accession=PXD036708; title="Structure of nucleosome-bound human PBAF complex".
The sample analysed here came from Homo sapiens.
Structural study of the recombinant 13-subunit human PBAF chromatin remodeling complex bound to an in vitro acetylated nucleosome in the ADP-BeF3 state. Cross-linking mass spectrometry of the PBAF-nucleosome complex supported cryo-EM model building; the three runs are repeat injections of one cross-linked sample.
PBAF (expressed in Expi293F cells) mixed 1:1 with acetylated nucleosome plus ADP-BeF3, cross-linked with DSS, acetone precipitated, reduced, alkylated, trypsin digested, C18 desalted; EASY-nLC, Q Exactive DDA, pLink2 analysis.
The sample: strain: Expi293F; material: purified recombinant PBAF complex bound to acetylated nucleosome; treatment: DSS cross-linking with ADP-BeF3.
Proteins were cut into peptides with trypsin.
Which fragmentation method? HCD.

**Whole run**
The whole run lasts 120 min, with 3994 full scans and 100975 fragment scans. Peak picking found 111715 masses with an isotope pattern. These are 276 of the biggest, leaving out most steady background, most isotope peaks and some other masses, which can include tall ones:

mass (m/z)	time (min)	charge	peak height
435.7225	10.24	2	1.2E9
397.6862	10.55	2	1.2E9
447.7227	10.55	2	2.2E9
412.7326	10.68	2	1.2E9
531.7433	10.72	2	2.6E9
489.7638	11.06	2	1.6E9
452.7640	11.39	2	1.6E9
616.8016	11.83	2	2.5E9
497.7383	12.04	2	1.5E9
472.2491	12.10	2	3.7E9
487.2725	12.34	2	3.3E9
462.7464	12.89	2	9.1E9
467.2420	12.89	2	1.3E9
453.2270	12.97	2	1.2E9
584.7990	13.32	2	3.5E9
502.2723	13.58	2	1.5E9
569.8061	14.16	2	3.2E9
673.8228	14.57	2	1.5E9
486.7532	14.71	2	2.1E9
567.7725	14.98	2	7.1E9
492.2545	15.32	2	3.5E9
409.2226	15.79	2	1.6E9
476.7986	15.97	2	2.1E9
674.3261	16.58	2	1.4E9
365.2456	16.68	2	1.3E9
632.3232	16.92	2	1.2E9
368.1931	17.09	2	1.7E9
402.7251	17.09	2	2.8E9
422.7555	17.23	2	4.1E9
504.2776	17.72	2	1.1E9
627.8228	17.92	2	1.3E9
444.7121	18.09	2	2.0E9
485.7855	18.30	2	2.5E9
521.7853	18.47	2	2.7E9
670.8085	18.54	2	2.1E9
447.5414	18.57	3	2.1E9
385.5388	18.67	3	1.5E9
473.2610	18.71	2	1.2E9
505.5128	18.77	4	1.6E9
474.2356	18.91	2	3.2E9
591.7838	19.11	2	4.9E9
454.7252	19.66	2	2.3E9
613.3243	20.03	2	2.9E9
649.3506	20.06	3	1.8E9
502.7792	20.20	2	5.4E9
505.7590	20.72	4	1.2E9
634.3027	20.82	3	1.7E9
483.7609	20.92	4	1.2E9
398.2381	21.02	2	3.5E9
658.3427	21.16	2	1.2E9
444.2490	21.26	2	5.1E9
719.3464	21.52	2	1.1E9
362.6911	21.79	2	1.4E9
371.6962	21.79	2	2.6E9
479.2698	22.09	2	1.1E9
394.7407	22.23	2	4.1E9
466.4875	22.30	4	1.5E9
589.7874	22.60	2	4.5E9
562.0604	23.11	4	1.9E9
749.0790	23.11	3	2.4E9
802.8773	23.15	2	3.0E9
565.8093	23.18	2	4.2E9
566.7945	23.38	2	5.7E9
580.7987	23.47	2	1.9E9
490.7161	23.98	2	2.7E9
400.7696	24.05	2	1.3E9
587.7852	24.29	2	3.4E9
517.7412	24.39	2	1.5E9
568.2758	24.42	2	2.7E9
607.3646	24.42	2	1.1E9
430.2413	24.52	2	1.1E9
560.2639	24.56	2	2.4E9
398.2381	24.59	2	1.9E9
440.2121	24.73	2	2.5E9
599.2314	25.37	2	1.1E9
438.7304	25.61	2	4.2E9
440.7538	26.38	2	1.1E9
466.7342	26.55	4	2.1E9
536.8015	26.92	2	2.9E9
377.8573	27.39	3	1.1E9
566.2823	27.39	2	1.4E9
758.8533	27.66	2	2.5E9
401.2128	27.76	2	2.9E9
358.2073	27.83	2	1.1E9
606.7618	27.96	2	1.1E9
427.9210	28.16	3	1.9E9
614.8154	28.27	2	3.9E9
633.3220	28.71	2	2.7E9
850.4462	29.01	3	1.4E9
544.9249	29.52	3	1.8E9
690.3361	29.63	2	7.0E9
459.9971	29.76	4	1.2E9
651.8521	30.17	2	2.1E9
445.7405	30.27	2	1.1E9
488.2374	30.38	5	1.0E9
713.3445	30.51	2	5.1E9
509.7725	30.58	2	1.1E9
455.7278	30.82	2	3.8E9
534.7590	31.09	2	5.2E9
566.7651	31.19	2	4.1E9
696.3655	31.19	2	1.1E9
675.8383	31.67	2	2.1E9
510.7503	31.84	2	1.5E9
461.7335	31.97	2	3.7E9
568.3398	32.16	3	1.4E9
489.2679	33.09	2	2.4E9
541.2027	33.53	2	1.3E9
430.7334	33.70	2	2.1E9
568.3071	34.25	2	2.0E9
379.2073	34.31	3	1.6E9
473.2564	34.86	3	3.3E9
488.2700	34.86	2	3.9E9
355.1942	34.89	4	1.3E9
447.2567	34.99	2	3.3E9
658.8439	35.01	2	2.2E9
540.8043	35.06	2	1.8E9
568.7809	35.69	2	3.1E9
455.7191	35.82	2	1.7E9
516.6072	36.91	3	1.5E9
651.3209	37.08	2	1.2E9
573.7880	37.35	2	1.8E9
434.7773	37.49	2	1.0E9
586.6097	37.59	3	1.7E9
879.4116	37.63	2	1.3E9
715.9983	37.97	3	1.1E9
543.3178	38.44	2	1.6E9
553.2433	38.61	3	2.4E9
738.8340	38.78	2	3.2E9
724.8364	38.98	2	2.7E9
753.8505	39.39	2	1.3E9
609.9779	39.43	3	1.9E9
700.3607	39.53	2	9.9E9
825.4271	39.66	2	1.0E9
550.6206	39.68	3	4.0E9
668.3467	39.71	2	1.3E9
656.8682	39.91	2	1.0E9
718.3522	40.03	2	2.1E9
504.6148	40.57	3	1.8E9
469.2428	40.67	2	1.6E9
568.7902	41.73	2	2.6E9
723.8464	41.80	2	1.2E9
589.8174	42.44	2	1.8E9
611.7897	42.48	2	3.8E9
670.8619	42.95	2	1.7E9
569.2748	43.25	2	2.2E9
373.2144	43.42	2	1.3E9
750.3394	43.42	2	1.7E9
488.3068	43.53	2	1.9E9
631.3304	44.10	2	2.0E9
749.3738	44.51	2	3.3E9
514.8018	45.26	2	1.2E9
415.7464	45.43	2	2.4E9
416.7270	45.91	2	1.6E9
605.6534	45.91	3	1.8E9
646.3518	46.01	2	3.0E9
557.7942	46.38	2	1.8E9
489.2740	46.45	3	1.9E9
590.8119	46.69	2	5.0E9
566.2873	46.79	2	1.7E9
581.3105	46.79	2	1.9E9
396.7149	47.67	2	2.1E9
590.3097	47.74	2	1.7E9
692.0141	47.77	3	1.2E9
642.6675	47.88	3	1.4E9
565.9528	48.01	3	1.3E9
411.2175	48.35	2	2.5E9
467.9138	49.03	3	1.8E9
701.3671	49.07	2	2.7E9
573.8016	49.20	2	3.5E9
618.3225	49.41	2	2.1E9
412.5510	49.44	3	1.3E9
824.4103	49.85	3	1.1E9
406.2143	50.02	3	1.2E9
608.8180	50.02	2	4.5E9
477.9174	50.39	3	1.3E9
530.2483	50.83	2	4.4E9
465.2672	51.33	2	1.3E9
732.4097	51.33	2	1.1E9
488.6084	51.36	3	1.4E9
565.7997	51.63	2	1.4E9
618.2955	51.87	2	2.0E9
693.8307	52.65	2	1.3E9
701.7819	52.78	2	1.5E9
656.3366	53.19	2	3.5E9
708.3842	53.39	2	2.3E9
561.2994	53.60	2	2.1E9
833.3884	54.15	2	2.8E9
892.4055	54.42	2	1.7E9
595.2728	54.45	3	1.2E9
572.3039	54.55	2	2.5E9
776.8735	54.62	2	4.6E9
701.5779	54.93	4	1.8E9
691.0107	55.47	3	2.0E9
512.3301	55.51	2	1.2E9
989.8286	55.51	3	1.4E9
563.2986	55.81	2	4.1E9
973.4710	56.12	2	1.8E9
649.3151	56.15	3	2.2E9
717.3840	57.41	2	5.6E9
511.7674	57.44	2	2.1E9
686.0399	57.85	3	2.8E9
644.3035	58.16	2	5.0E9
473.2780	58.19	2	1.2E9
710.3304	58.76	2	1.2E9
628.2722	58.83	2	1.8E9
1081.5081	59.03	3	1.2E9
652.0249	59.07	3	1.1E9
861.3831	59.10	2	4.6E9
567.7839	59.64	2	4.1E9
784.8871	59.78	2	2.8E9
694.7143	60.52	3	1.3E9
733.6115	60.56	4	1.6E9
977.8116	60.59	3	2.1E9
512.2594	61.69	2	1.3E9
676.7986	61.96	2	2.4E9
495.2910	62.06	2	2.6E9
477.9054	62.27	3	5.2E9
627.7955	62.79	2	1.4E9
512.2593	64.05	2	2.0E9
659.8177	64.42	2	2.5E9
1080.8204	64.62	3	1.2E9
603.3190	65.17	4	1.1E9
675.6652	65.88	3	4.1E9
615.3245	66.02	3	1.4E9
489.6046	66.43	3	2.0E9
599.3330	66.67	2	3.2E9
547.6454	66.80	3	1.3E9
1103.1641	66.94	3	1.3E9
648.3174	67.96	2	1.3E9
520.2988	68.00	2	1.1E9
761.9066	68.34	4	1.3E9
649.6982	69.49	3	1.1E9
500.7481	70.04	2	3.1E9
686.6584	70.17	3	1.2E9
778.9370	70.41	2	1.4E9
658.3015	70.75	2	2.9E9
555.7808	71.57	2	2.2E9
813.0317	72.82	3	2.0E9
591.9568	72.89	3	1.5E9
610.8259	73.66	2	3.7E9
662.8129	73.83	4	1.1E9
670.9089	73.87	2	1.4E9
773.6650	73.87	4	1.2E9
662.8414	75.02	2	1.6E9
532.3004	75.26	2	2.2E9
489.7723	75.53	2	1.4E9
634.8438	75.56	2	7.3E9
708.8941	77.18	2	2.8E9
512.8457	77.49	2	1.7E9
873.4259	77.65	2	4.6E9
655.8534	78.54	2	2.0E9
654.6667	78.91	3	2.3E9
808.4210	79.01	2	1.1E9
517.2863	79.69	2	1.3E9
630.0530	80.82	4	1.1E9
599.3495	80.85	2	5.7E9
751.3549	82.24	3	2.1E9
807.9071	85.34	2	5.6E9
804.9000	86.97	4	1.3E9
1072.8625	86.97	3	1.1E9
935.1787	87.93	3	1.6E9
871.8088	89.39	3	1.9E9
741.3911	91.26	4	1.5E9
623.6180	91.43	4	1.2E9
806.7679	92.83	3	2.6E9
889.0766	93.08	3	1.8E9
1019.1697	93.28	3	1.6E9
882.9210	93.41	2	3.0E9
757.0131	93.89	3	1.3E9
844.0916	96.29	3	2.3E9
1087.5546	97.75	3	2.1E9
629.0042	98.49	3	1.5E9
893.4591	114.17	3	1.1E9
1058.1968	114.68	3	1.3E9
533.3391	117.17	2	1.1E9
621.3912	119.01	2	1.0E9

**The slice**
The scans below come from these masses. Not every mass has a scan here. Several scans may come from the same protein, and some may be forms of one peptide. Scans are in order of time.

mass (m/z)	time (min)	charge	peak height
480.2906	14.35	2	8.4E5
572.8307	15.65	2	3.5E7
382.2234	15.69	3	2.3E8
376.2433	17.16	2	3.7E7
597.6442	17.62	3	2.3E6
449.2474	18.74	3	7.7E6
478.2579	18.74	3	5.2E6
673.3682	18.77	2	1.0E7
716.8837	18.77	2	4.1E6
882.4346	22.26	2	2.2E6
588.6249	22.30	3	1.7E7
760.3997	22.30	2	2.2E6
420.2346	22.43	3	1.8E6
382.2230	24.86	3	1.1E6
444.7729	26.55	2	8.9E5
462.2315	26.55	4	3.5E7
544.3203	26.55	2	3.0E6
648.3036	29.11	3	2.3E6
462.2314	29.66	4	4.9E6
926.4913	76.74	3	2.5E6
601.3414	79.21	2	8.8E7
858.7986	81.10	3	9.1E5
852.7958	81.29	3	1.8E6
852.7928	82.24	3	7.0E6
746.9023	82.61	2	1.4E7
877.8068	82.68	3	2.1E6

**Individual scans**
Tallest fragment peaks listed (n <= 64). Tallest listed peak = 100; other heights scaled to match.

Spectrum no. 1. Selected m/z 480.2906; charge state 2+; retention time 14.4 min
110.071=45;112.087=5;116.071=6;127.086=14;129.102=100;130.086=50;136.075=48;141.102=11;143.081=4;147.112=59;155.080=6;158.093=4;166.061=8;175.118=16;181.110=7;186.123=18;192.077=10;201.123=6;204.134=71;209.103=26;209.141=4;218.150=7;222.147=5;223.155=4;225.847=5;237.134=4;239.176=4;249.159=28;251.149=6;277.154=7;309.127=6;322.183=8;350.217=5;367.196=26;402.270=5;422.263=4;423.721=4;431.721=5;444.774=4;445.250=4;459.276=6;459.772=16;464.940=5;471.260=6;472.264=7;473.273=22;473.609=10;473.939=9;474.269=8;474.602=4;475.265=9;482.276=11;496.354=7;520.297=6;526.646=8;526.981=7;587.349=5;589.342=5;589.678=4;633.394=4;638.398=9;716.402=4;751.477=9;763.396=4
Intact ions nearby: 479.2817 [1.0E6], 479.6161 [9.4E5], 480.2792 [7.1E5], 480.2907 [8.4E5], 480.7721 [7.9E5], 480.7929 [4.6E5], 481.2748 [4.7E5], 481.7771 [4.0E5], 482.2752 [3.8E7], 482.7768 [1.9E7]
Matched peaks: 147.112 = y1; 402.270 = y4; 638.398 = y6; 751.477 = y7; 444.774 = y8(2+); 209.103 = b2; 322.183 = b3; 129.102 = y1-H2O; 130.086 = y1-NH3; 181.110 = a2; 350.217 = int IHV; 110.071 = imm H
Sequence: AHIHVVGVK [0.98]

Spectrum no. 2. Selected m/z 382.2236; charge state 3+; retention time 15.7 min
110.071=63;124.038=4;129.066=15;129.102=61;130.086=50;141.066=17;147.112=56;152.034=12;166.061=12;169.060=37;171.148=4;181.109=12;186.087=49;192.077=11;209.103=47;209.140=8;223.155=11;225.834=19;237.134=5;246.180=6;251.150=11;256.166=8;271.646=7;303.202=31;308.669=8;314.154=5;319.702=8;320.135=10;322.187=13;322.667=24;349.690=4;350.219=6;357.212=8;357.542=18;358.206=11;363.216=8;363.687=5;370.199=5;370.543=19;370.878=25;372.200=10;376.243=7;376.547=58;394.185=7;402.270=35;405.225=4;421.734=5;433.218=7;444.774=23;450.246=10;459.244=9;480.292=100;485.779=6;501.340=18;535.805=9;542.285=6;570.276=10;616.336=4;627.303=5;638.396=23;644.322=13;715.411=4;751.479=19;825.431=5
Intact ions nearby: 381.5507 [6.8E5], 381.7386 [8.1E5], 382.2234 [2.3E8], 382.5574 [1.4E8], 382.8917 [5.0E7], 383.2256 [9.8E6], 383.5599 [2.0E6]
Against scan 1, this peptide measures about 185.08 Da heavier. Recurring here: that scan's y1, y4, y6, y7 and y8(2+). Moved by the same mass: scan 1's b2 to 394.185 (b4 here).
Matched peaks: 147.112 = y1; 246.180 = y2; 303.202 = y3; 402.270 = y4; 501.340 = y5; 638.396 = y6; 319.702 = y6(2+); 751.479 = y7; 376.243 = y7(2+); 444.774 = y8(2+); 480.292 = y9(2+); 363.216 = y10(3+); 186.087 = b2; 394.185 = b4; 644.322 = b6; 322.667 = b6(2+); 372.200 = b7(2+); 421.734 = b8(2+); 450.246 = b9(2+); 129.102 = y1-H2O; 130.086 = y1-NH3; 535.805 = y10-NH3(2+); 169.060 = b2-NH3; 627.303 = b6-NH3; 314.154 = b6-NH3(2+); 363.687 = b7-NH3(2+); 825.431 = b8-NH3; 376.547 = precursor-NH3(3+); 181.109 = int AH-CO; 209.103 = int AH; 209.140 = int HV-CO; 223.155 = int HI-CO; 237.134 = int HV; 251.150 = int HI; 256.166 = int VVG; 322.187 = int AHI; 350.219 = int IHV; 459.244 = int AHIH; 110.071 = imm H
Sequence: GQAHIHVVGVK [0.99]

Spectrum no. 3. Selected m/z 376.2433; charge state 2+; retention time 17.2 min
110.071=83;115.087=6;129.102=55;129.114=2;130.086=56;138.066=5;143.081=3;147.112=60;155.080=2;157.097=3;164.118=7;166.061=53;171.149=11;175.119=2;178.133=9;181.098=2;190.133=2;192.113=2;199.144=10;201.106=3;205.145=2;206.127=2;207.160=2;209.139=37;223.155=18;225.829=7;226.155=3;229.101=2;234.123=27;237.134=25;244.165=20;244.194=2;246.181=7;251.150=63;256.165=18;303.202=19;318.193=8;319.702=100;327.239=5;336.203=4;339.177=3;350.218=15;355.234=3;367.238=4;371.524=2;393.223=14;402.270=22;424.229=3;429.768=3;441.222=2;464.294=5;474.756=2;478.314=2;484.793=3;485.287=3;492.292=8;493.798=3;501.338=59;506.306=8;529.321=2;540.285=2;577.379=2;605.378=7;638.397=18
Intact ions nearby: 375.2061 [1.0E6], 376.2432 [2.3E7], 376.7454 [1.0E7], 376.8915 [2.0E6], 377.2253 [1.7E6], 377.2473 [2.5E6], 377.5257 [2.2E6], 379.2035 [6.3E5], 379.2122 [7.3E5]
Compared with scan 1, the neutral mass is about 208.09 Da lighter. The peaks in common include scan 1's y1, y4 and y6.
Matched peaks: 147.112 = y1; 246.181 = y2; 303.202 = y3; 402.270 = y4; 501.338 = y5; 638.397 = y6; 319.702 = y6(2+); 251.150 = b2; 350.218 = b3; 506.306 = b5; 605.378 = b6; 129.102 = y1-H2O; 130.086 = y1-NH3; 223.155 = a2; 478.314 = a5; 577.379 = a6; 367.238 = precursor-H2O(2+); 157.097 = int VG; 171.149 = int VV-CO; 199.144 = int VV; 209.139 = int HV-CO; 237.134 = int HV; 256.165 = int VVG; 336.203 = int HVV; 355.234 = int VVGV; 393.223 = int HVVG; 110.071 = imm H
Sequence: IHVVGVK [0.99]

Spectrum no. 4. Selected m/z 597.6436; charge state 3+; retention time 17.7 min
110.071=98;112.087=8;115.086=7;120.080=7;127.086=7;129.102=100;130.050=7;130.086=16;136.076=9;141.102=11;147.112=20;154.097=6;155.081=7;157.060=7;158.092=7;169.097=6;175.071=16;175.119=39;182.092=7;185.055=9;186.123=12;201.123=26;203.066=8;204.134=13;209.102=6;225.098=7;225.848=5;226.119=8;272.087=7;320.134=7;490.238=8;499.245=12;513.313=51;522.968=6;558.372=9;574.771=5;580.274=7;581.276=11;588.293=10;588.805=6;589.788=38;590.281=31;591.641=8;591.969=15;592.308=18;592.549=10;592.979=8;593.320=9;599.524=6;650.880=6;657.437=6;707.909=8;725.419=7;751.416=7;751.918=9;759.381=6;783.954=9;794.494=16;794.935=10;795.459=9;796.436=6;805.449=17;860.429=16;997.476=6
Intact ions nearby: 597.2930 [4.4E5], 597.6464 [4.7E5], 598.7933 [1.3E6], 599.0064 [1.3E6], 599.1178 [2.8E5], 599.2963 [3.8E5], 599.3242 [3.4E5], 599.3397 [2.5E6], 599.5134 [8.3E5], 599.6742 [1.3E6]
Matched peaks: 175.119 = y1; 558.372 = y5; 657.437 = y6; 794.494 = y7; 650.880 = y12(2+); 707.909 = y13(2+); 751.416 = y14(2+); 794.935 = y15(2+); 203.066 = b2; 158.092 = y1-NH3; 185.055 = b2-H2O; 272.087 = b3-H2O; 175.071 = a2; 591.641 = precursor-H2O(3+); 591.969 = precursor-NH3(3+); 110.071 = imm H; 112.087 = imm R-NH3; 592.308 = precursor-NH3(3+) 13C; 751.918 = y14(2+) 13C
Sequence: DSSSNGQAHIHVVGVKR [0.99]

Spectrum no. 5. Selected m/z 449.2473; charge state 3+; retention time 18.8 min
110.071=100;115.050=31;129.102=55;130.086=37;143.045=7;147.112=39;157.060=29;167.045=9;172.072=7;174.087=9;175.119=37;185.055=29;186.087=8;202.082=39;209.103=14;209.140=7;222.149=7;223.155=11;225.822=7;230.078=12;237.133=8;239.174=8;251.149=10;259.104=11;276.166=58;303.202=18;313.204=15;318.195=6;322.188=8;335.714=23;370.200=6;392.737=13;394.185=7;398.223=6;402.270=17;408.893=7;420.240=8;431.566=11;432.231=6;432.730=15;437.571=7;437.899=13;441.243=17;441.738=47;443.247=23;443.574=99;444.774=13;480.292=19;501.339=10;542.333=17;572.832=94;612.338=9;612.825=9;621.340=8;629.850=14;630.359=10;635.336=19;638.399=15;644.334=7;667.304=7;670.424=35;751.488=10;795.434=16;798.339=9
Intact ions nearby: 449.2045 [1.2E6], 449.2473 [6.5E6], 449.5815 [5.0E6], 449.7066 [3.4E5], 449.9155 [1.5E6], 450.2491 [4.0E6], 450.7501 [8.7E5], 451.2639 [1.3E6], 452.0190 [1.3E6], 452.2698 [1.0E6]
Against scan 2, this peptide measures about 201.07 Da heavier. The peaks in common include that scan's y1, y3, y4, y5, y6, y7, y8(2+) and y9(2+).
Matched peaks: 147.112 = y1; 303.202 = y3; 402.270 = y4; 501.339 = y5; 638.399 = y6; 751.488 = y7; 444.774 = y8(2+); 480.292 = y9(2+); 572.832 = y11(2+); 629.850 = y12(2+); 420.240 = y12(3+); 202.082 = b2; 259.104 = b3; 129.102 = y1-H2O; 130.086 = y1-NH3; 621.340 = y12-NH3(2+); 185.055 = b2-NH3; 174.087 = a2; 443.247 = precursor-H2O(3+); 443.574 = precursor-NH3(3+); 172.072 = int NG; 186.087 = int GQ; 209.103 = int AH; 209.140 = int HV-CO; 223.155 = int HI-CO; 237.133 = int HV; 251.149 = int HI; 322.188 = int AHI; 394.185 = int GQAH; 110.071 = imm H
Sequence: SNGQAHIHVVGVK [0.99]

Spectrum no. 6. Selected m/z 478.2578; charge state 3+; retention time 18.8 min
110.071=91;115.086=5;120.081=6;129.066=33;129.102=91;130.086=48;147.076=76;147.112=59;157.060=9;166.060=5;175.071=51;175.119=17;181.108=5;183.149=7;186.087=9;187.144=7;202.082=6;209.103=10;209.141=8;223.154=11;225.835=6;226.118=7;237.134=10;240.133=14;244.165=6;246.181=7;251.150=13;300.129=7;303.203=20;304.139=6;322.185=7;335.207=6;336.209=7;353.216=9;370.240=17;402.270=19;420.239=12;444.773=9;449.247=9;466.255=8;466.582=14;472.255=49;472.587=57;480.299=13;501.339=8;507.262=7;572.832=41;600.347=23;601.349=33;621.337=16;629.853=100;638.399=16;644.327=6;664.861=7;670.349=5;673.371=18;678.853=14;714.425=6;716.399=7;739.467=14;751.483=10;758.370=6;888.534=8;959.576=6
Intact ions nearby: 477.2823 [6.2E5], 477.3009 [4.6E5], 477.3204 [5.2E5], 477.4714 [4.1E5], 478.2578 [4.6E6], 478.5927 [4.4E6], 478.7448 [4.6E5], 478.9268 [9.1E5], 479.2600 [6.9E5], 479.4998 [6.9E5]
Against scan 5, this peptide measures about 87.03 Da heavier. The two peak together, so the shorter may have broken off the longer in the ion source. Shared peaks include scan 5's y4, y5, y6, y7, y8(2+), y11(2+), y12(2+) and y12(3+).
Matched peaks: 147.112 = y1; 246.181 = y2; 303.203 = y3; 402.270 = y4; 501.339 = y5; 638.399 = y6; 751.483 = y7; 888.534 = y8; 444.773 = y8(2+); 959.576 = y9; 572.832 = y11(2+); 629.853 = y12(2+); 420.239 = y12(3+); 673.371 = y13(2+); 449.247 = y13(3+); 175.071 = b2; 129.102 = y1-H2O; 130.086 = y1-NH3; 621.337 = y12-NH3(2+); 664.861 = y13-NH3(2+); 157.060 = b2-H2O; 147.076 = a2; 472.255 = precursor-H2O(3+); 472.587 = precursor-NH3(3+); 181.108 = int AH-CO; 186.087 = int GQ; 202.082 = int SN; 209.103 = int AH; 209.141 = int HV-CO; 223.154 = int HI-CO; 237.134 = int HV; 251.150 = int HI; 300.129 = int NGQ; 322.185 = int AHI; 110.071 = imm H
Sequence: SSNGQAHIHVVGVK [0.99]

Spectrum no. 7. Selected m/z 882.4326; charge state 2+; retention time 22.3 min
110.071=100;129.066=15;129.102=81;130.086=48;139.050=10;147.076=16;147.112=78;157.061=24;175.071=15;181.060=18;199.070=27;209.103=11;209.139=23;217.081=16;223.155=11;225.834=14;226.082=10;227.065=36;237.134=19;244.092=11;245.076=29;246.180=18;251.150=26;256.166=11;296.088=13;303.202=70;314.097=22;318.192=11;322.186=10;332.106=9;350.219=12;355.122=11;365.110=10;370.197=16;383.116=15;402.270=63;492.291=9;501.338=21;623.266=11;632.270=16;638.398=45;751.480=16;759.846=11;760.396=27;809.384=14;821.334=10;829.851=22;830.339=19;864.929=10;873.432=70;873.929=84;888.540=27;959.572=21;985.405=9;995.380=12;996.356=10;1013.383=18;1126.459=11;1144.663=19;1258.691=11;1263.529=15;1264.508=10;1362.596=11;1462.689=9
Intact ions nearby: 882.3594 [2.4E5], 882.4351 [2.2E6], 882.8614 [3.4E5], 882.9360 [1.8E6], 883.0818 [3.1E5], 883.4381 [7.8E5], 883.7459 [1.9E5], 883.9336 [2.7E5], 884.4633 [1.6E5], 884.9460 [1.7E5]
Against scan 6, the neutral mass is about 331.10 Da heavier. The peaks in common include that scan's y2, y3, y4, y5, y6, y7, y8 and y9.
Matched peaks: 147.112 = y1; 246.180 = y2; 303.202 = y3; 402.270 = y4; 501.338 = y5; 638.398 = y6; 751.480 = y7; 888.540 = y8; 959.572 = y9; 1144.663 = y11; 1258.691 = y12; 760.396 = y15(2+); 245.076 = b2; 332.106 = b3; 1013.383 = b10; 1126.459 = b11; 1263.529 = b12; 632.270 = b12(2+); 1362.596 = b13; 759.846 = b15(2+); 809.384 = b16(2+); 129.102 = y1-H2O; 130.086 = y1-NH3; 227.065 = b2-H2O; 314.097 = b3-H2O; 995.380 = b10-H2O; 996.356 = b10-NH3; 623.266 = b12-H2O(2+); 217.081 = a2; 873.432 = precursor-H2O(2+); 873.929 = precursor-NH3(2+); 147.076 = int SS-CO; 157.061 = int SS-H2O; 175.071 = int SS; 209.103 = int AH; 209.139 = int HV-CO; 223.155 = int HI-CO; 237.134 = int HV; 251.150 = int HI; 256.166 = int VVG; 322.186 = int AHI; 350.219 = int IHV; 110.071 = imm H
Sequence: EDSSSNGQAHIHVVGVK [0.99]

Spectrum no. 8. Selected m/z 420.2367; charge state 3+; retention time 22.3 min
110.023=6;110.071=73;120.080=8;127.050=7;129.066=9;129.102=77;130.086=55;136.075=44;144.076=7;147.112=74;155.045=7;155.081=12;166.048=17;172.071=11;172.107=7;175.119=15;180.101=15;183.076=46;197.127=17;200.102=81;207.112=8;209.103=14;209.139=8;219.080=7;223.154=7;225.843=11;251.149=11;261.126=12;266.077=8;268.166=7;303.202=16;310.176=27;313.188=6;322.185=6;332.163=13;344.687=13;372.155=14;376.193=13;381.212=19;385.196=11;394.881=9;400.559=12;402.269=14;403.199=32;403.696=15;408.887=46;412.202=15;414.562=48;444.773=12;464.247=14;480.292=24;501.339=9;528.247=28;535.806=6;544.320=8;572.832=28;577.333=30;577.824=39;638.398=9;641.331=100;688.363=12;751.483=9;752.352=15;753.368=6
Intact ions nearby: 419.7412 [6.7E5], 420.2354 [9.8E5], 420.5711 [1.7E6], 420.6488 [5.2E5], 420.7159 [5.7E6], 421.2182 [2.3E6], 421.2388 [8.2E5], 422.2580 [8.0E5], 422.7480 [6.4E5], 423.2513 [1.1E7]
Against scan 5, this peptide measures about 87.03 Da lighter. Recurring here: that scan's y3, y4, y5, y6, y7, y8(2+), y9(2+) and y11(2+). Moved by the same mass: scan 5's b3 to 172.071 (b2 here).
Matched peaks: 147.112 = y1; 303.202 = y3; 402.269 = y4; 501.339 = y5; 638.398 = y6; 751.483 = y7; 444.773 = y8(2+); 480.292 = y9(2+); 544.320 = y10(2+); 572.832 = y11(2+); 172.071 = b2; 129.102 = y1-H2O; 130.086 = y1-NH3; 535.806 = y10-NH3(2+); 155.045 = b2-NH3; 144.076 = a2; 414.562 = precursor-NH3(3+); 322.185 = int AHI; 110.071 = imm H
Sequence: NGQAHIHVVGVK [0.99]

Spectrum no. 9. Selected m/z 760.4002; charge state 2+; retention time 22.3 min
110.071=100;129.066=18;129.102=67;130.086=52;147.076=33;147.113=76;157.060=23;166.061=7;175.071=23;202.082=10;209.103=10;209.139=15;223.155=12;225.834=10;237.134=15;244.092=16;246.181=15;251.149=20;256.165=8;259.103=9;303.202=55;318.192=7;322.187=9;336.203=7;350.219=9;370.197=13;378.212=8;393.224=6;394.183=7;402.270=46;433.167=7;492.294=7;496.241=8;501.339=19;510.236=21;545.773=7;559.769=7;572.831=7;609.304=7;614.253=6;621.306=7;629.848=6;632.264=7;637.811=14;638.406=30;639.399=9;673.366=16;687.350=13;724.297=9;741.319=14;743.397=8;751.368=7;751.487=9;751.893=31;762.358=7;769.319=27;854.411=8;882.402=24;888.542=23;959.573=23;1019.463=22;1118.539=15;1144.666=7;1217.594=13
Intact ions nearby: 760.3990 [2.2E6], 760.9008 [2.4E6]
Against scan 6, this peptide measures about 87.03 Da heavier. The peaks in common include scan 6's y5, y6, y7, y8, y9, y11(2+), y12(2+) and y13(2+).
Matched peaks: 147.113 = y1; 246.181 = y2; 303.202 = y3; 402.270 = y4; 501.339 = y5; 638.406 = y6; 751.487 = y7; 888.542 = y8; 959.573 = y9; 1144.666 = y11; 572.831 = y11(2+); 629.848 = y12(2+); 673.366 = y13(2+); 175.071 = b2; 433.167 = b5; 632.264 = b7; 769.319 = b8; 882.402 = b9; 1019.463 = b10; 510.236 = b10(2+); 1118.539 = b11; 559.769 = b11(2+); 1217.594 = b12; 609.304 = b12(2+); 637.811 = b13(2+); 687.350 = b14(2+); 129.102 = y1-H2O; 130.086 = y1-NH3; 157.060 = b2-H2O; 244.092 = b3-H2O; 614.253 = b7-H2O; 147.076 = a2; 854.411 = a9; 751.893 = precursor-NH3(2+); 202.082 = int SN; 209.103 = int AH; 209.139 = int HV-CO; 223.155 = int HI-CO; 237.134 = int HV; 251.149 = int HI; 256.165 = int VVG; 259.103 = int SNG; 322.187 = int AHI; 336.203 = int HVV; 350.219 = int IHV; 393.224 = int HVVG; 394.183 = int GQAH; 110.071 = imm H
Sequence: SSSNGQAHIHVVGVK [0.99]

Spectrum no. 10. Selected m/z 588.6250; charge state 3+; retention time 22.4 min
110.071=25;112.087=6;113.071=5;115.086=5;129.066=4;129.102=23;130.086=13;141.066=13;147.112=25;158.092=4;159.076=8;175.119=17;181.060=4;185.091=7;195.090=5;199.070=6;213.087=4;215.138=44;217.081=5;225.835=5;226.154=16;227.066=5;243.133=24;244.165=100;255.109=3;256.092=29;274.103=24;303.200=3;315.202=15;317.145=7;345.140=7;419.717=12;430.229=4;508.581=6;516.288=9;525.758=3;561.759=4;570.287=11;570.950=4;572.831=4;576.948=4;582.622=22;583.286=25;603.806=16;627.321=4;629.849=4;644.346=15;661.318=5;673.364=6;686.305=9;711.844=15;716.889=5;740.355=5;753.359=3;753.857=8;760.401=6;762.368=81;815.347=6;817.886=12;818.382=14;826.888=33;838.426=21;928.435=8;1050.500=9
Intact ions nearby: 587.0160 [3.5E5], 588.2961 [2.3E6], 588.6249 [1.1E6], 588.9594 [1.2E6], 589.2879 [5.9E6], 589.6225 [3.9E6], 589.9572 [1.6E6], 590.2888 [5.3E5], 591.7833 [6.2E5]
Same neutral mass as scan 7, at another charge and at about the same time. Shared peaks include that scan's y1, y3 and y15(2+).
Matched peaks: 147.112 = y1; 303.200 = y3; 572.831 = y11(2+); 629.849 = y12(2+); 673.364 = y13(2+); 716.889 = y14(2+); 760.401 = y15(2+); 129.102 = y1-H2O; 130.086 = y1-NH3; 227.066 = b2-H2O; 217.081 = a2; 582.622 = precursor-H2O(3+); 110.071 = imm H
Sequence: EDSSSNGQAHIHVVGVK [0.90]

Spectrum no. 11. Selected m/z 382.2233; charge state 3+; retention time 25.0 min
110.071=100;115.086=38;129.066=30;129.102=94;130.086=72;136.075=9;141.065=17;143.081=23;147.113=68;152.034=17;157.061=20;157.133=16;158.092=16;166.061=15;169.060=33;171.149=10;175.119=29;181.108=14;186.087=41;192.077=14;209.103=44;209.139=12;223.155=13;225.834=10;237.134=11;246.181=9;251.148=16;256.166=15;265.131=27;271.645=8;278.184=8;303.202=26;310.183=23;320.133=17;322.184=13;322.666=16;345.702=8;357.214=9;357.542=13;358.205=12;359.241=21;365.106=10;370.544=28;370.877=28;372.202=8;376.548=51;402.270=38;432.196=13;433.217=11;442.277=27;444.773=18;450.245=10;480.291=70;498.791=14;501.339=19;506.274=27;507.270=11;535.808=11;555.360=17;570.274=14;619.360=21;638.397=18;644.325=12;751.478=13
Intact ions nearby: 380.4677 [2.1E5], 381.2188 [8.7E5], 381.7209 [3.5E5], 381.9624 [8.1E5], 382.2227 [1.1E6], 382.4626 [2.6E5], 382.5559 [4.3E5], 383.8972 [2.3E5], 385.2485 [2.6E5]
The same precursor as scan 2, but 9 min later. Shared peaks include that scan's y2, y3, y4, y5, y6, y7, y8(2+) and y9(2+).
Matched peaks: 147.113 = y1; 246.181 = y2; 303.202 = y3; 402.270 = y4; 501.339 = y5; 638.397 = y6; 751.478 = y7; 444.773 = y8(2+); 480.291 = y9(2+); 186.087 = b2; 507.270 = b5; 644.325 = b6; 322.666 = b6(2+); 372.202 = b7(2+); 450.245 = b9(2+); 129.102 = y1-H2O; 130.086 = y1-NH3; 535.808 = y10-NH3(2+); 169.060 = b2-NH3; 158.092 = a2; 376.548 = precursor-NH3(3+); 181.108 = int AH-CO; 209.103 = int AH; 209.139 = int HV-CO; 223.155 = int HI-CO; 237.134 = int HV; 251.148 = int HI; 256.166 = int VVG; 322.184 = int AHI; 110.071 = imm H
Sequence: GQAHIHVVGVK [0.99]

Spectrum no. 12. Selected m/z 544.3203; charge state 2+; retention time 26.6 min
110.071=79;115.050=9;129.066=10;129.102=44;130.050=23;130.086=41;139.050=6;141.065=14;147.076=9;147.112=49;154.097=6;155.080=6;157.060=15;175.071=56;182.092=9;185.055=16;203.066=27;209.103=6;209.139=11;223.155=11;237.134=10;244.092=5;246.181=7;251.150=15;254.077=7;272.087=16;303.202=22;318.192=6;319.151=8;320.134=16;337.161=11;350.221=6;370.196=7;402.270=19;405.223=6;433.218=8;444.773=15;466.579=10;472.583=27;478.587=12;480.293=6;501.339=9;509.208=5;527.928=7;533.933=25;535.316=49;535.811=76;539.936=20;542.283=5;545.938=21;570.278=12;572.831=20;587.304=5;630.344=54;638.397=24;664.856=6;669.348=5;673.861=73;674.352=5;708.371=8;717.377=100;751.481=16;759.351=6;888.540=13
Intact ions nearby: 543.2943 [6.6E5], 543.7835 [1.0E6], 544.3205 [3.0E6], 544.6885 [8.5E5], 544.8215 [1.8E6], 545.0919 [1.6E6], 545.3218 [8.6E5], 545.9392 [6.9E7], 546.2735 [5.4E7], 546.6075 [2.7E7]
Compared with scan 11, the neutral mass is about 57.02 Da lighter. Shared peaks include that scan's y2, y3, y4, y5, y6, y7, y8(2+) and y9(2+). Moved by the same mass: scan 11's b6 to 587.304 (b5 here).
Matched peaks: 147.112 = y1; 246.181 = y2; 303.202 = y3; 402.270 = y4; 501.339 = y5; 638.397 = y6; 751.481 = y7; 888.540 = y8; 444.773 = y8(2+); 480.293 = y9(2+); 337.161 = b3; 587.304 = b5; 129.102 = y1-H2O; 130.086 = y1-NH3; 182.092 = b2-H2O; 319.151 = b3-H2O; 320.134 = b3-NH3; 433.218 = b4-NH3; 570.278 = b5-NH3; 669.348 = b6-NH3; 535.316 = precursor-H2O(2+); 535.811 = precursor-NH3(2+); 350.221 = int IHV; 110.071 = imm H
Sequence: QAHIHVVGVK [0.99]

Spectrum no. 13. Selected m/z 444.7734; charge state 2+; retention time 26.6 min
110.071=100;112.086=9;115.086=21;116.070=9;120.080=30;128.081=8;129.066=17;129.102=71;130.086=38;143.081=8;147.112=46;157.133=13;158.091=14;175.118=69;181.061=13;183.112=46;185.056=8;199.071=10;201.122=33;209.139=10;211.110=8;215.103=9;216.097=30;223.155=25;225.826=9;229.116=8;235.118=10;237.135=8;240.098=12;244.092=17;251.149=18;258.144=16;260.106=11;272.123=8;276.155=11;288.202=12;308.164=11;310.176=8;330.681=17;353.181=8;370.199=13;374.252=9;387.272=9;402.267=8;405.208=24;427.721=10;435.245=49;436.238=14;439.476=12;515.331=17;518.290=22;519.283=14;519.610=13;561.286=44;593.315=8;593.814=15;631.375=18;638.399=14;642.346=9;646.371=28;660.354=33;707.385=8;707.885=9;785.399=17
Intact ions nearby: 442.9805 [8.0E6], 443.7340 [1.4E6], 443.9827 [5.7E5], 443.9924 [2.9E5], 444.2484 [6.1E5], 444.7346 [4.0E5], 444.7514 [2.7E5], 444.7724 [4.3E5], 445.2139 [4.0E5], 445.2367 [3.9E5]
Matched peaks: 147.112 = y1; 402.267 = y4; 638.399 = y6; 251.149 = b2; 129.102 = y1-H2O; 130.086 = y1-NH3; 370.199 = b3-H2O; 223.155 = a2; 110.071 = imm H
Sequence: HIHVVGVK [0.25]

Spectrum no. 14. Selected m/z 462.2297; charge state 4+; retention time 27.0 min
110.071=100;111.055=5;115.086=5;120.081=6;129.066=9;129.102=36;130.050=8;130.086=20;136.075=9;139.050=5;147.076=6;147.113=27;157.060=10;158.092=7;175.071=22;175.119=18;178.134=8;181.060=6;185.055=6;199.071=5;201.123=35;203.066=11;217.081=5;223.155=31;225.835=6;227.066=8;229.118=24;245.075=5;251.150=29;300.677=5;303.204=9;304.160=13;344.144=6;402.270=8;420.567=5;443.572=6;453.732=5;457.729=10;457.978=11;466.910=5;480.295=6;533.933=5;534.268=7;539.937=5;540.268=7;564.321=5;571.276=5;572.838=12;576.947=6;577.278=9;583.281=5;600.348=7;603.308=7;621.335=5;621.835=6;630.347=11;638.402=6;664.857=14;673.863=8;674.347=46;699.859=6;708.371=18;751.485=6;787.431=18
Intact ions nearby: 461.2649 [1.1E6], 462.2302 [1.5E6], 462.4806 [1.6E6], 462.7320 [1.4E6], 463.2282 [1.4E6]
Matched peaks: 147.113 = y1; 303.204 = y3; 402.270 = y4; 638.402 = y6; 751.485 = y7; 480.295 = y9(2+); 572.838 = y11(2+); 621.335 = y12(2+); 664.857 = y13(2+); 443.572 = y13(3+); 708.371 = y14(2+); 539.937 = y16(3+); 229.118 = b2; 344.144 = b3; 129.102 = y1-H2O; 130.086 = y1-NH3; 564.321 = y11-NH3(2+); 699.859 = y14-NH3(2+); 201.123 = a2; 457.729 = precursor-H2O(4+); 457.978 = precursor-NH3(4+); 147.076 = int SS-CO; 157.060 = int SN(-nh3)-CO; 175.071 = int SS; 185.055 = int SN(-nh3); 203.066 = int DS; 217.081 = int ED-CO; 223.155 = int HI-CO; 227.066 = int ED-H2O; 245.075 = int ED; 251.150 = int HI; 110.071 = imm H; 540.268 = y16(3+) 13C; 621.835 = y12(2+) 13C
Sequence: VEDSSSN(-nh3)GQAHIHVVGVK [0.40]; or VEDSSSNGQ(-nh3)AHIHVVGVK [0.30]
Same sequence; the site is what is uncertain.

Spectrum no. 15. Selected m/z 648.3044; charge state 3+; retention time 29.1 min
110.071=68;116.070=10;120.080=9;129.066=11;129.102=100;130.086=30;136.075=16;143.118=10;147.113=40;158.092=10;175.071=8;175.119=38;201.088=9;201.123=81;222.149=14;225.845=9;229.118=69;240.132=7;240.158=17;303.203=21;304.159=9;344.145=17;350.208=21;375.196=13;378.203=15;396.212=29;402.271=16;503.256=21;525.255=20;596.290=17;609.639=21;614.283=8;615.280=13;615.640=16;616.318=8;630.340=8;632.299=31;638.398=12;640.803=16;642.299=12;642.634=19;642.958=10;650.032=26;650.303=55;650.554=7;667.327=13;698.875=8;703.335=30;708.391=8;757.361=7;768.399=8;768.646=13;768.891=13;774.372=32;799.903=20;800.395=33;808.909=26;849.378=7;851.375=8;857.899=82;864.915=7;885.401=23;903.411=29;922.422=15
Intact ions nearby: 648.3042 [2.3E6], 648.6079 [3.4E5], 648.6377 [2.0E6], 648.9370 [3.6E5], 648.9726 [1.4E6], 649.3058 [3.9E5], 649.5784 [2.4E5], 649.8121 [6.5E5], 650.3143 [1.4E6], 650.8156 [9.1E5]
Matched peaks: 147.113 = y1; 303.203 = y3; 402.271 = y4; 638.398 = y6; 800.395 = y15(2+); 857.899 = y16(2+); 922.422 = y17(2+); 615.280 = y17(3+); 229.118 = b2; 344.145 = b3; 849.378 = b16(2+); 129.102 = y1-H2O; 130.086 = y1-NH3; 808.909 = y16-H3PO4(2+); 201.123 = a2; 615.640 = precursor-H3PO4(3+); 642.299 = precursor-H2O(3+); 642.634 = precursor-NH3(3+); 175.071 = int SS; 110.071 = imm H
Sequence: VEDSSS(ph)NGQAHIHVVGVK [0.40]; or VEDSS(ph)SNGQAHIHVVGVK [0.25]; or VEDS(ph)SSNGQAHIHVVGVK [0.15]
Same sequence; the site is what is uncertain.

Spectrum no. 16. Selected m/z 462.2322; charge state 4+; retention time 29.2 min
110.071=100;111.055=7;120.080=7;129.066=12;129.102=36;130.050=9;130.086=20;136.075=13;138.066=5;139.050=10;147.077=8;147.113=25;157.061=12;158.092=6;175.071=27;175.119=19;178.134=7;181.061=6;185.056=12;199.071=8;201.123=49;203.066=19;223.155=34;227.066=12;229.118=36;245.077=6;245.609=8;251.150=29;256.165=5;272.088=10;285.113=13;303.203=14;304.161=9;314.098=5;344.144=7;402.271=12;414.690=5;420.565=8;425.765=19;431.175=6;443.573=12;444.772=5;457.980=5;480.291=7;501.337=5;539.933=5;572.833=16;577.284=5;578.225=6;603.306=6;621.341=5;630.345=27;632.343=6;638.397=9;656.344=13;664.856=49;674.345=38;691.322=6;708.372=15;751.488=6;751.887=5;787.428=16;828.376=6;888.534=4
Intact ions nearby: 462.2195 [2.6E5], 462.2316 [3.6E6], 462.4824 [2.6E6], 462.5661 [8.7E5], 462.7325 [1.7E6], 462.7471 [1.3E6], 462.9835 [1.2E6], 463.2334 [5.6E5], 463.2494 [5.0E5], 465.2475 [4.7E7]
Relative to scan 10, the neutral mass is about 82.05 Da heavier. Shared peaks include that scan's y1, y3 and y11(2+).
Matched peaks: 147.113 = y1; 303.203 = y3; 402.271 = y4; 501.337 = y5; 638.397 = y6; 751.488 = y7; 888.534 = y8; 444.772 = y8(2+); 480.291 = y9(2+); 572.833 = y11(2+); 621.341 = y12(2+); 664.856 = y13(2+); 443.573 = y13(3+); 708.372 = y14(2+); 751.887 = y15(2+); 539.933 = y16(3+); 229.118 = b2; 344.144 = b3; 431.175 = b4; 129.102 = y1-H2O; 130.086 = y1-NH3; 656.344 = y13-NH3(2+); 201.123 = a2; 457.980 = precursor-NH3(4+); 147.077 = int SS-CO; 157.061 = int SN(-nh3)-CO; 175.071 = int SS; 185.056 = int SN(-nh3); 203.066 = int DS; 223.155 = int HI-CO; 227.066 = int ED-H2O; 245.077 = int ED; 251.150 = int HI; 256.165 = int VVG; 272.088 = int SSN(-nh3); 110.071 = imm H
Sequence: VEDSSSN(-nh3)GQAHIHVVGVK [0.70]

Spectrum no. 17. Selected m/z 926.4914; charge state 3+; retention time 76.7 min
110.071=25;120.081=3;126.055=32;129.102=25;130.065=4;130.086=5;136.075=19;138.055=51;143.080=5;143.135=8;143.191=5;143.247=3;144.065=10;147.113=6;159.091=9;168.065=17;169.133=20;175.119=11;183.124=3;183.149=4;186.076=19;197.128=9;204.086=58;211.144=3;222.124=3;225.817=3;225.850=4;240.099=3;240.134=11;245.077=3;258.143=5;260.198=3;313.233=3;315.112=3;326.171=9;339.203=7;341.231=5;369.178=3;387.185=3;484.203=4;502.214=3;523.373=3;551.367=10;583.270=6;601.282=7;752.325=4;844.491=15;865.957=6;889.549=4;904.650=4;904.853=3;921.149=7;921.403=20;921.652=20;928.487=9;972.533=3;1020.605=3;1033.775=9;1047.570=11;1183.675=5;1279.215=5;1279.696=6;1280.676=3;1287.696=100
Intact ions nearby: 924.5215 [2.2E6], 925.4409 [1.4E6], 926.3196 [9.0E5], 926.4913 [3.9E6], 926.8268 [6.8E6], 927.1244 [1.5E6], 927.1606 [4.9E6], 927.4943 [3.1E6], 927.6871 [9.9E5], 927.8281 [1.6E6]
Matched peaks: no assignments
Sequence: no confident match

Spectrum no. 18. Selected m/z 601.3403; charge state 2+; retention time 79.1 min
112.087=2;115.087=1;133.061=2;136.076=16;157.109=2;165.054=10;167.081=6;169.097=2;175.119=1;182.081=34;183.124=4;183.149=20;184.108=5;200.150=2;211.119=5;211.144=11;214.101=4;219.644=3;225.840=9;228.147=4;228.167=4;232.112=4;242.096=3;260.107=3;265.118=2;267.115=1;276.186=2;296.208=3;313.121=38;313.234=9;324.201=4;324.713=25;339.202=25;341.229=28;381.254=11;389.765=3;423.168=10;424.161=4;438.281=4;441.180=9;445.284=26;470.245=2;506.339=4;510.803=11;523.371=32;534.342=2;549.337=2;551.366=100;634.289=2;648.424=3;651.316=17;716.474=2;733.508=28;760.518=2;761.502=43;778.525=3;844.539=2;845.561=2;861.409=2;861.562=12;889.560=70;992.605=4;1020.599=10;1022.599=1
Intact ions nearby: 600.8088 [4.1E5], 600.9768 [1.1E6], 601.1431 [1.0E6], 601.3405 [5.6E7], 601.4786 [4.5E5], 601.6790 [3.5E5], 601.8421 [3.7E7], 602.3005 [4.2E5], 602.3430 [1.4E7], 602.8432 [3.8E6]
Matched peaks: 182.081 = y1; 313.121 = y2; 441.180 = y3; 651.316 = y5; 228.147 = b2; 341.229 = b3; 438.281 = b4; 551.366 = b5; 276.186 = b5(2+); 648.424 = b6; 324.713 = b6(2+); 761.502 = b7; 381.254 = b7(2+); 889.560 = b8; 445.284 = b8(2+); 1020.599 = b9; 510.803 = b9(2+); 423.168 = y3-H2O; 634.289 = y5-NH3; 211.119 = b2-NH3; 324.201 = b3-NH3; 534.342 = b5-NH3; 200.150 = a2; 313.234 = a3; 523.371 = a5; 733.508 = a7; 861.562 = a8; 992.605 = a9; 183.149 = int IP-CO; 211.144 = int IP; 232.112 = int QM-CO; 260.107 = int QM; 339.202 = int PIQ; 470.245 = int PIQM; 549.337 = int PLPIQ; 112.087 = imm R-NH3; 136.076 = imm Y
Sequence: RAIPLPIQMY [0.99]

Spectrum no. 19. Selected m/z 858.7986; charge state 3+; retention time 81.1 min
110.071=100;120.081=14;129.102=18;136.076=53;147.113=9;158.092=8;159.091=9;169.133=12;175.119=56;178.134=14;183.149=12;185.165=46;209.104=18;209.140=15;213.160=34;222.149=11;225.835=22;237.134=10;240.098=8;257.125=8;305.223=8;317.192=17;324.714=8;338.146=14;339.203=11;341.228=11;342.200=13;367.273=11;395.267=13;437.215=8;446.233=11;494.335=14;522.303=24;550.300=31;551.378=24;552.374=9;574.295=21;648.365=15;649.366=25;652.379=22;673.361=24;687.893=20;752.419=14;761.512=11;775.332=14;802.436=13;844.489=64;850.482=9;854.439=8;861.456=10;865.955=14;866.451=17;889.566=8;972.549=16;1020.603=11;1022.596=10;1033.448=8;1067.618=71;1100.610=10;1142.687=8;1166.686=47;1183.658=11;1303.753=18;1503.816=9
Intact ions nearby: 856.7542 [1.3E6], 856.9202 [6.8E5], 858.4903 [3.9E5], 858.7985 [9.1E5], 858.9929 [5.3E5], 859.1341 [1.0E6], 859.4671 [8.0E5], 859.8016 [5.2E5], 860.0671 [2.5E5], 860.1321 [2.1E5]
Compared with scan 18, this peptide measures about 1372.71 Da heavier. The peaks in common include that scan's b3, b6(2+), b7, b8 and b9.
Matched peaks: 175.119 = y1; 648.365 = y6; 844.489 = y8; 972.549 = y9; 1100.610 = y10; 341.228 = b3; 324.714 = b6(2+); 761.512 = b7; 889.566 = b8; 1020.603 = b9; 1183.658 = b10; 865.955 = b14(2+); 158.092 = y1-NH3; 339.203 = int PIQ; 395.267 = int AIPL; 136.076 = imm Y; 866.451 = b14(2+) 13C
Sequence: RAIPLPIQMYYQQQPVSTSVVR [0.99]

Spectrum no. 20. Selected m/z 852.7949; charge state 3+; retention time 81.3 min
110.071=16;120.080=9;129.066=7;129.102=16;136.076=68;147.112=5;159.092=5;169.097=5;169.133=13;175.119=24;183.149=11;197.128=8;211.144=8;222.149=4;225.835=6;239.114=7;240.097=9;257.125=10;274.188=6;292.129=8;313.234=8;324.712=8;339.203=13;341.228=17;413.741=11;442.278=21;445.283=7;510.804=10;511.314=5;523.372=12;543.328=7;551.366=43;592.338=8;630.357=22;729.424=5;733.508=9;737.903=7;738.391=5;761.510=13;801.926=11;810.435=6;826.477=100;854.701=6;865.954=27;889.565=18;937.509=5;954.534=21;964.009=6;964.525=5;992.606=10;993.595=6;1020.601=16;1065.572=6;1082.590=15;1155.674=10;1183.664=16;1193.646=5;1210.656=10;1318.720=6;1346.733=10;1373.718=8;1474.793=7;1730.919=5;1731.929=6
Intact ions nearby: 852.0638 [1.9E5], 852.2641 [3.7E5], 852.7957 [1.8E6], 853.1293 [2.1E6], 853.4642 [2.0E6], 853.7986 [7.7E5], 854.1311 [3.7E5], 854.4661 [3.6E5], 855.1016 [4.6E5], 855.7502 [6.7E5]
Against scan 19, the neutral mass is about 18.01 Da lighter. Recurring here: that scan's b3, b6(2+), b7, b8, b9, b10, b14(2+) and y1. Shifted by that mass: that scan's y6 to 630.357, y8 to 826.477, y9 to 954.534, y10 to 1082.590.
Matched peaks: 175.119 = y1; 274.188 = y2; 442.278 = y4; 543.328 = y5; 630.357 = y6; 729.424 = y7; 826.477 = y8; 413.741 = y8(2+); 954.534 = y9; 1082.590 = y10; 1210.656 = y11; 1373.718 = y12; 341.228 = b3; 551.366 = b5; 324.712 = b6(2+); 761.510 = b7; 889.565 = b8; 445.283 = b8(2+); 1020.601 = b9; 510.804 = b9(2+); 1183.664 = b10; 592.338 = b10(2+); 1346.733 = b11; 1474.793 = b12; 737.903 = b12(2+); 801.926 = b13(2+); 1730.919 = b14; 865.954 = b14(2+); 964.009 = b16(2+); 937.509 = y9-NH3; 1065.572 = y10-NH3; 313.234 = a3; 523.372 = a5; 733.508 = a7; 992.606 = a9; 1155.674 = a10; 169.097 = int S(-h2o)V; 169.133 = int PV-CO; 183.149 = int IP-CO; 197.128 = int PV; 211.144 = int IP; 257.125 = int QQ; 292.129 = int YQ; 339.203 = int PIQ; 136.076 = imm Y; 1731.929 = b14 13C
Sequence: RAIPLPIQMYYQQQPVSTS(-h2o)VVR [0.80]

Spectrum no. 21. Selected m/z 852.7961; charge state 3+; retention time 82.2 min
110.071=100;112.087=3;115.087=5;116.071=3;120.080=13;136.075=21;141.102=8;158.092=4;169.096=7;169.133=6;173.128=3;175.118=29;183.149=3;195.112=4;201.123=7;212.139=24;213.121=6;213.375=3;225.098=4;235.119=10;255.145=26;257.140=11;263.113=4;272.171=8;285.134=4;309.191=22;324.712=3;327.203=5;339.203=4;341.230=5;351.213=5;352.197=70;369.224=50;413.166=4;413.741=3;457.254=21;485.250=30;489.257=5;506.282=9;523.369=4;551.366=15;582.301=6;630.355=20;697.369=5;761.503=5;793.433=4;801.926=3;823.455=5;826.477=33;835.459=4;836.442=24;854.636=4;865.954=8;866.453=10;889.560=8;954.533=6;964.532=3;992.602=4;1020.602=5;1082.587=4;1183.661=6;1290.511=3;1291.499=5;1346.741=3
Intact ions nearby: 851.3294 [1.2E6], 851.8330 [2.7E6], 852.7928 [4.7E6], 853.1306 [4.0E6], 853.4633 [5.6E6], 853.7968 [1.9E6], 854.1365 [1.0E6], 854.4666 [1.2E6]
Matched peaks: 175.118 = y1; 630.355 = y6; 826.477 = y8; 413.741 = y8(2+); 954.533 = y9; 1082.587 = y10; 341.230 = b3; 551.366 = b5; 324.712 = b6(2+); 761.503 = b7; 889.560 = b8; 1020.602 = b9; 1183.661 = b10; 1346.741 = b11; 801.926 = b13(2+); 865.954 = b14(2+); 158.092 = y1-NH3; 523.369 = a5; 992.602 = a9; 339.203 = int PIQ; 112.087 = imm R-NH3; 136.075 = imm Y; 866.453 = b14(2+) 13C
Sequence: RAIPLPIQMYYQQQPVST(-h2o)SVVR [0.30]; or RAIPLPIQMYYQQQPVSTS(-h2o)VVR [0.30]; or RAIPLPIQMYYQQQPVS(-h2o)TSVVR [0.25]
Same sequence; the site is what is uncertain.

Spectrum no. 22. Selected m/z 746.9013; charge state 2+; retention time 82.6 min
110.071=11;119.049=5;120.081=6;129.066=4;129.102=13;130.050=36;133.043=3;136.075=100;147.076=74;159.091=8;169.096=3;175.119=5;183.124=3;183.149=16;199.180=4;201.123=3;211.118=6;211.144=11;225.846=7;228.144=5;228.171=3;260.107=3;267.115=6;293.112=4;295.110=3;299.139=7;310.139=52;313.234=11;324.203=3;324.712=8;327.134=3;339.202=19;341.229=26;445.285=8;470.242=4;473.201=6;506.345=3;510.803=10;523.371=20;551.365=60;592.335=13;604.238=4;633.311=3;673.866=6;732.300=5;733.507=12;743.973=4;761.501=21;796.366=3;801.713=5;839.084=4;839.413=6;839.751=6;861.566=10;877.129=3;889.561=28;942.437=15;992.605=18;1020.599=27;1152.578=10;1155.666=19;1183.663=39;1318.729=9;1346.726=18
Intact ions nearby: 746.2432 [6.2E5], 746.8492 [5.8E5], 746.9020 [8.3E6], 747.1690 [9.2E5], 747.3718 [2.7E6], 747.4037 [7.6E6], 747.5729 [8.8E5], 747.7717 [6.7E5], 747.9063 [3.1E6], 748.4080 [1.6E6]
Against scan 18, this peptide measures about 291.12 Da heavier. Recurring here: that scan's b3, b5, b6(2+), b7, b8, b8(2+), b9 and b9(2+). Shifted by that mass: that scan's y1 to 473.201 (y3 here), y2 to 604.238 (y4 here), y3 to 732.300 (y5 here), y5 to 942.437 (y7 here).
Matched peaks: 147.076 = y1; 310.139 = y2; 473.201 = y3; 604.238 = y4; 732.300 = y5; 942.437 = y7; 1152.578 = y9; 228.144 = b2; 341.229 = b3; 551.365 = b5; 324.712 = b6(2+); 761.501 = b7; 889.561 = b8; 445.285 = b8(2+); 1020.599 = b9; 510.803 = b9(2+); 1183.663 = b10; 592.335 = b10(2+); 1346.726 = b11; 673.866 = b11(2+); 129.066 = y1-H2O; 130.050 = y1-NH3; 293.112 = y2-NH3; 211.118 = b2-NH3; 324.203 = b3-NH3; 313.234 = a3; 523.371 = a5; 733.507 = a7; 861.566 = a8; 992.605 = a9; 1155.666 = a10; 1318.729 = a11; 183.149 = int IP-CO; 211.144 = int IP; 260.107 = int QM; 267.115 = int MY-CO; 295.110 = int MY; 299.139 = int YY-CO; 327.134 = int YY; 339.202 = int PIQ; 470.242 = int PIQM; 796.366 = int PIQMYY; 136.075 = imm Y
Sequence: RAIPLPIQMYYQ [0.99]

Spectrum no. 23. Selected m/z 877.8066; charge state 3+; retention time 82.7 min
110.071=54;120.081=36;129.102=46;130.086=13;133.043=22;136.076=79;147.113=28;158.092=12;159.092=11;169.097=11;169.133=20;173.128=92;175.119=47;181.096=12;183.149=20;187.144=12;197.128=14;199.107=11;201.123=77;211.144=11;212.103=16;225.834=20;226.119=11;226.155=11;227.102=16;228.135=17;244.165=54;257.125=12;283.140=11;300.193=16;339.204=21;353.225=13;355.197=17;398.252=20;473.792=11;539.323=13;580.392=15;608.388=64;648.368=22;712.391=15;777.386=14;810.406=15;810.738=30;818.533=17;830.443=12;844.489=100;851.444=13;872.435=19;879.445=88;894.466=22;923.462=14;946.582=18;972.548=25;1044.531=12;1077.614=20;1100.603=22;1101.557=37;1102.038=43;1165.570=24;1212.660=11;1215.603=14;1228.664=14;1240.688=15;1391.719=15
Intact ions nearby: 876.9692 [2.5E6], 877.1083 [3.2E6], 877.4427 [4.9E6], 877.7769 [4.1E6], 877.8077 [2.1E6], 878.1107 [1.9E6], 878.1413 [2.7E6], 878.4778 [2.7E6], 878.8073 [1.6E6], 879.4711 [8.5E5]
Relative to scan 19, this peptide measures about 57.02 Da heavier. Shared peaks include scan 19's y1, y6, y8, y9 and y10. Shifted by that mass, divided by the ion's charge: scan 19's b3 to 398.252, b6(2+) to 353.225, b7 to 818.533, b8 to 946.582, b9 to 1077.614.
Matched peaks: 175.119 = y1; 648.368 = y6; 844.489 = y8; 972.548 = y9; 1100.603 = y10; 1228.664 = y11; 1391.719 = y12; 398.252 = b3; 608.388 = b5; 353.225 = b6(2+); 818.533 = b7; 946.582 = b8; 473.792 = b8(2+); 1077.614 = b9; 1240.688 = b10; 830.443 = b13(2+); 894.466 = b14(2+); 158.092 = y1-NH3; 580.392 = a5; 339.204 = int PIQ; 136.076 = imm Y
Sequence: (cam)-RAIPLPIQMYYQQQPVSTSVVR [0.70]

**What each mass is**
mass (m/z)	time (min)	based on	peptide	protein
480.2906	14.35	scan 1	AHIHVVGVK	ARID2
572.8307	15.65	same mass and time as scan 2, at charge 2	GQAHIHVVGVK	ARID2
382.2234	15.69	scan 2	GQAHIHVVGVK	ARID2
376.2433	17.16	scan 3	IHVVGVK	ARID2
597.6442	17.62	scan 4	DSSSNGQAHIHVVGVKR	ARID2
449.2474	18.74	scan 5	SNGQAHIHVVGVK	ARID2
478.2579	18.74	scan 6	SSNGQAHIHVVGVK	ARID2
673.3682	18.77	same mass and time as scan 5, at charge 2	SNGQAHIHVVGVK	ARID2
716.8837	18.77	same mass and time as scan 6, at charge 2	SSNGQAHIHVVGVK	ARID2
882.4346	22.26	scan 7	EDSSSNGQAHIHVVGVK	ARID2
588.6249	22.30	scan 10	EDSSSNGQAHIHVVGVK	ARID2
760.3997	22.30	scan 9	SSSNGQAHIHVVGVK	ARID2
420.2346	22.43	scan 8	NGQAHIHVVGVK	ARID2
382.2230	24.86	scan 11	GQAHIHVVGVK	ARID2
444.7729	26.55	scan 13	HIHVVGVK (only a guess)	ARID2, if the peptide is right
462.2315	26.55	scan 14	VEDSSSN(-nh3)GQAHIHVVGVK (only a guess)	ARID2, if the peptide is right
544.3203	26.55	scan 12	QAHIHVVGVK	ARID2
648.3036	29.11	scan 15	VEDSSS(ph)NGQAHIHVVGVK (only a guess)	ARID2, if the peptide is right
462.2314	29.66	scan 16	VEDSSSN(-nh3)GQAHIHVVGVK (uncertain)	ARID2, if the peptide is right
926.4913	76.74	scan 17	unassigned	-
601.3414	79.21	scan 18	RAIPLPIQMY	ARID2
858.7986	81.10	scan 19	RAIPLPIQMYYQQQPVSTSVVR	ARID2
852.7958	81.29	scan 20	RAIPLPIQMYYQQQPVSTS(-h2o)VVR (uncertain)	ARID2, if the peptide is right
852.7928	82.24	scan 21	RAIPLPIQMYYQQQPVST(-h2o)SVVR (site uncertain)	ARID2
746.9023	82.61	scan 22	RAIPLPIQMYYQ	ARID2
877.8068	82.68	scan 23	(cam)-RAIPLPIQMYYQQQPVSTSVVR (uncertain)	ARID2, if the peptide is right

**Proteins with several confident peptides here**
- Scans 1, 2, 3, 4, 5, 6, 7, 8, 9, 10, 11, 12, 18, 19, 21 and 22: 13 peptides of AT-rich interactive domain-containing protein 2 (ARID2, Q68CP9). These scans cover residues 584-623 of its 1835 residues. Scans 13, 14, 15, 16, 20 and 23 may belong here too.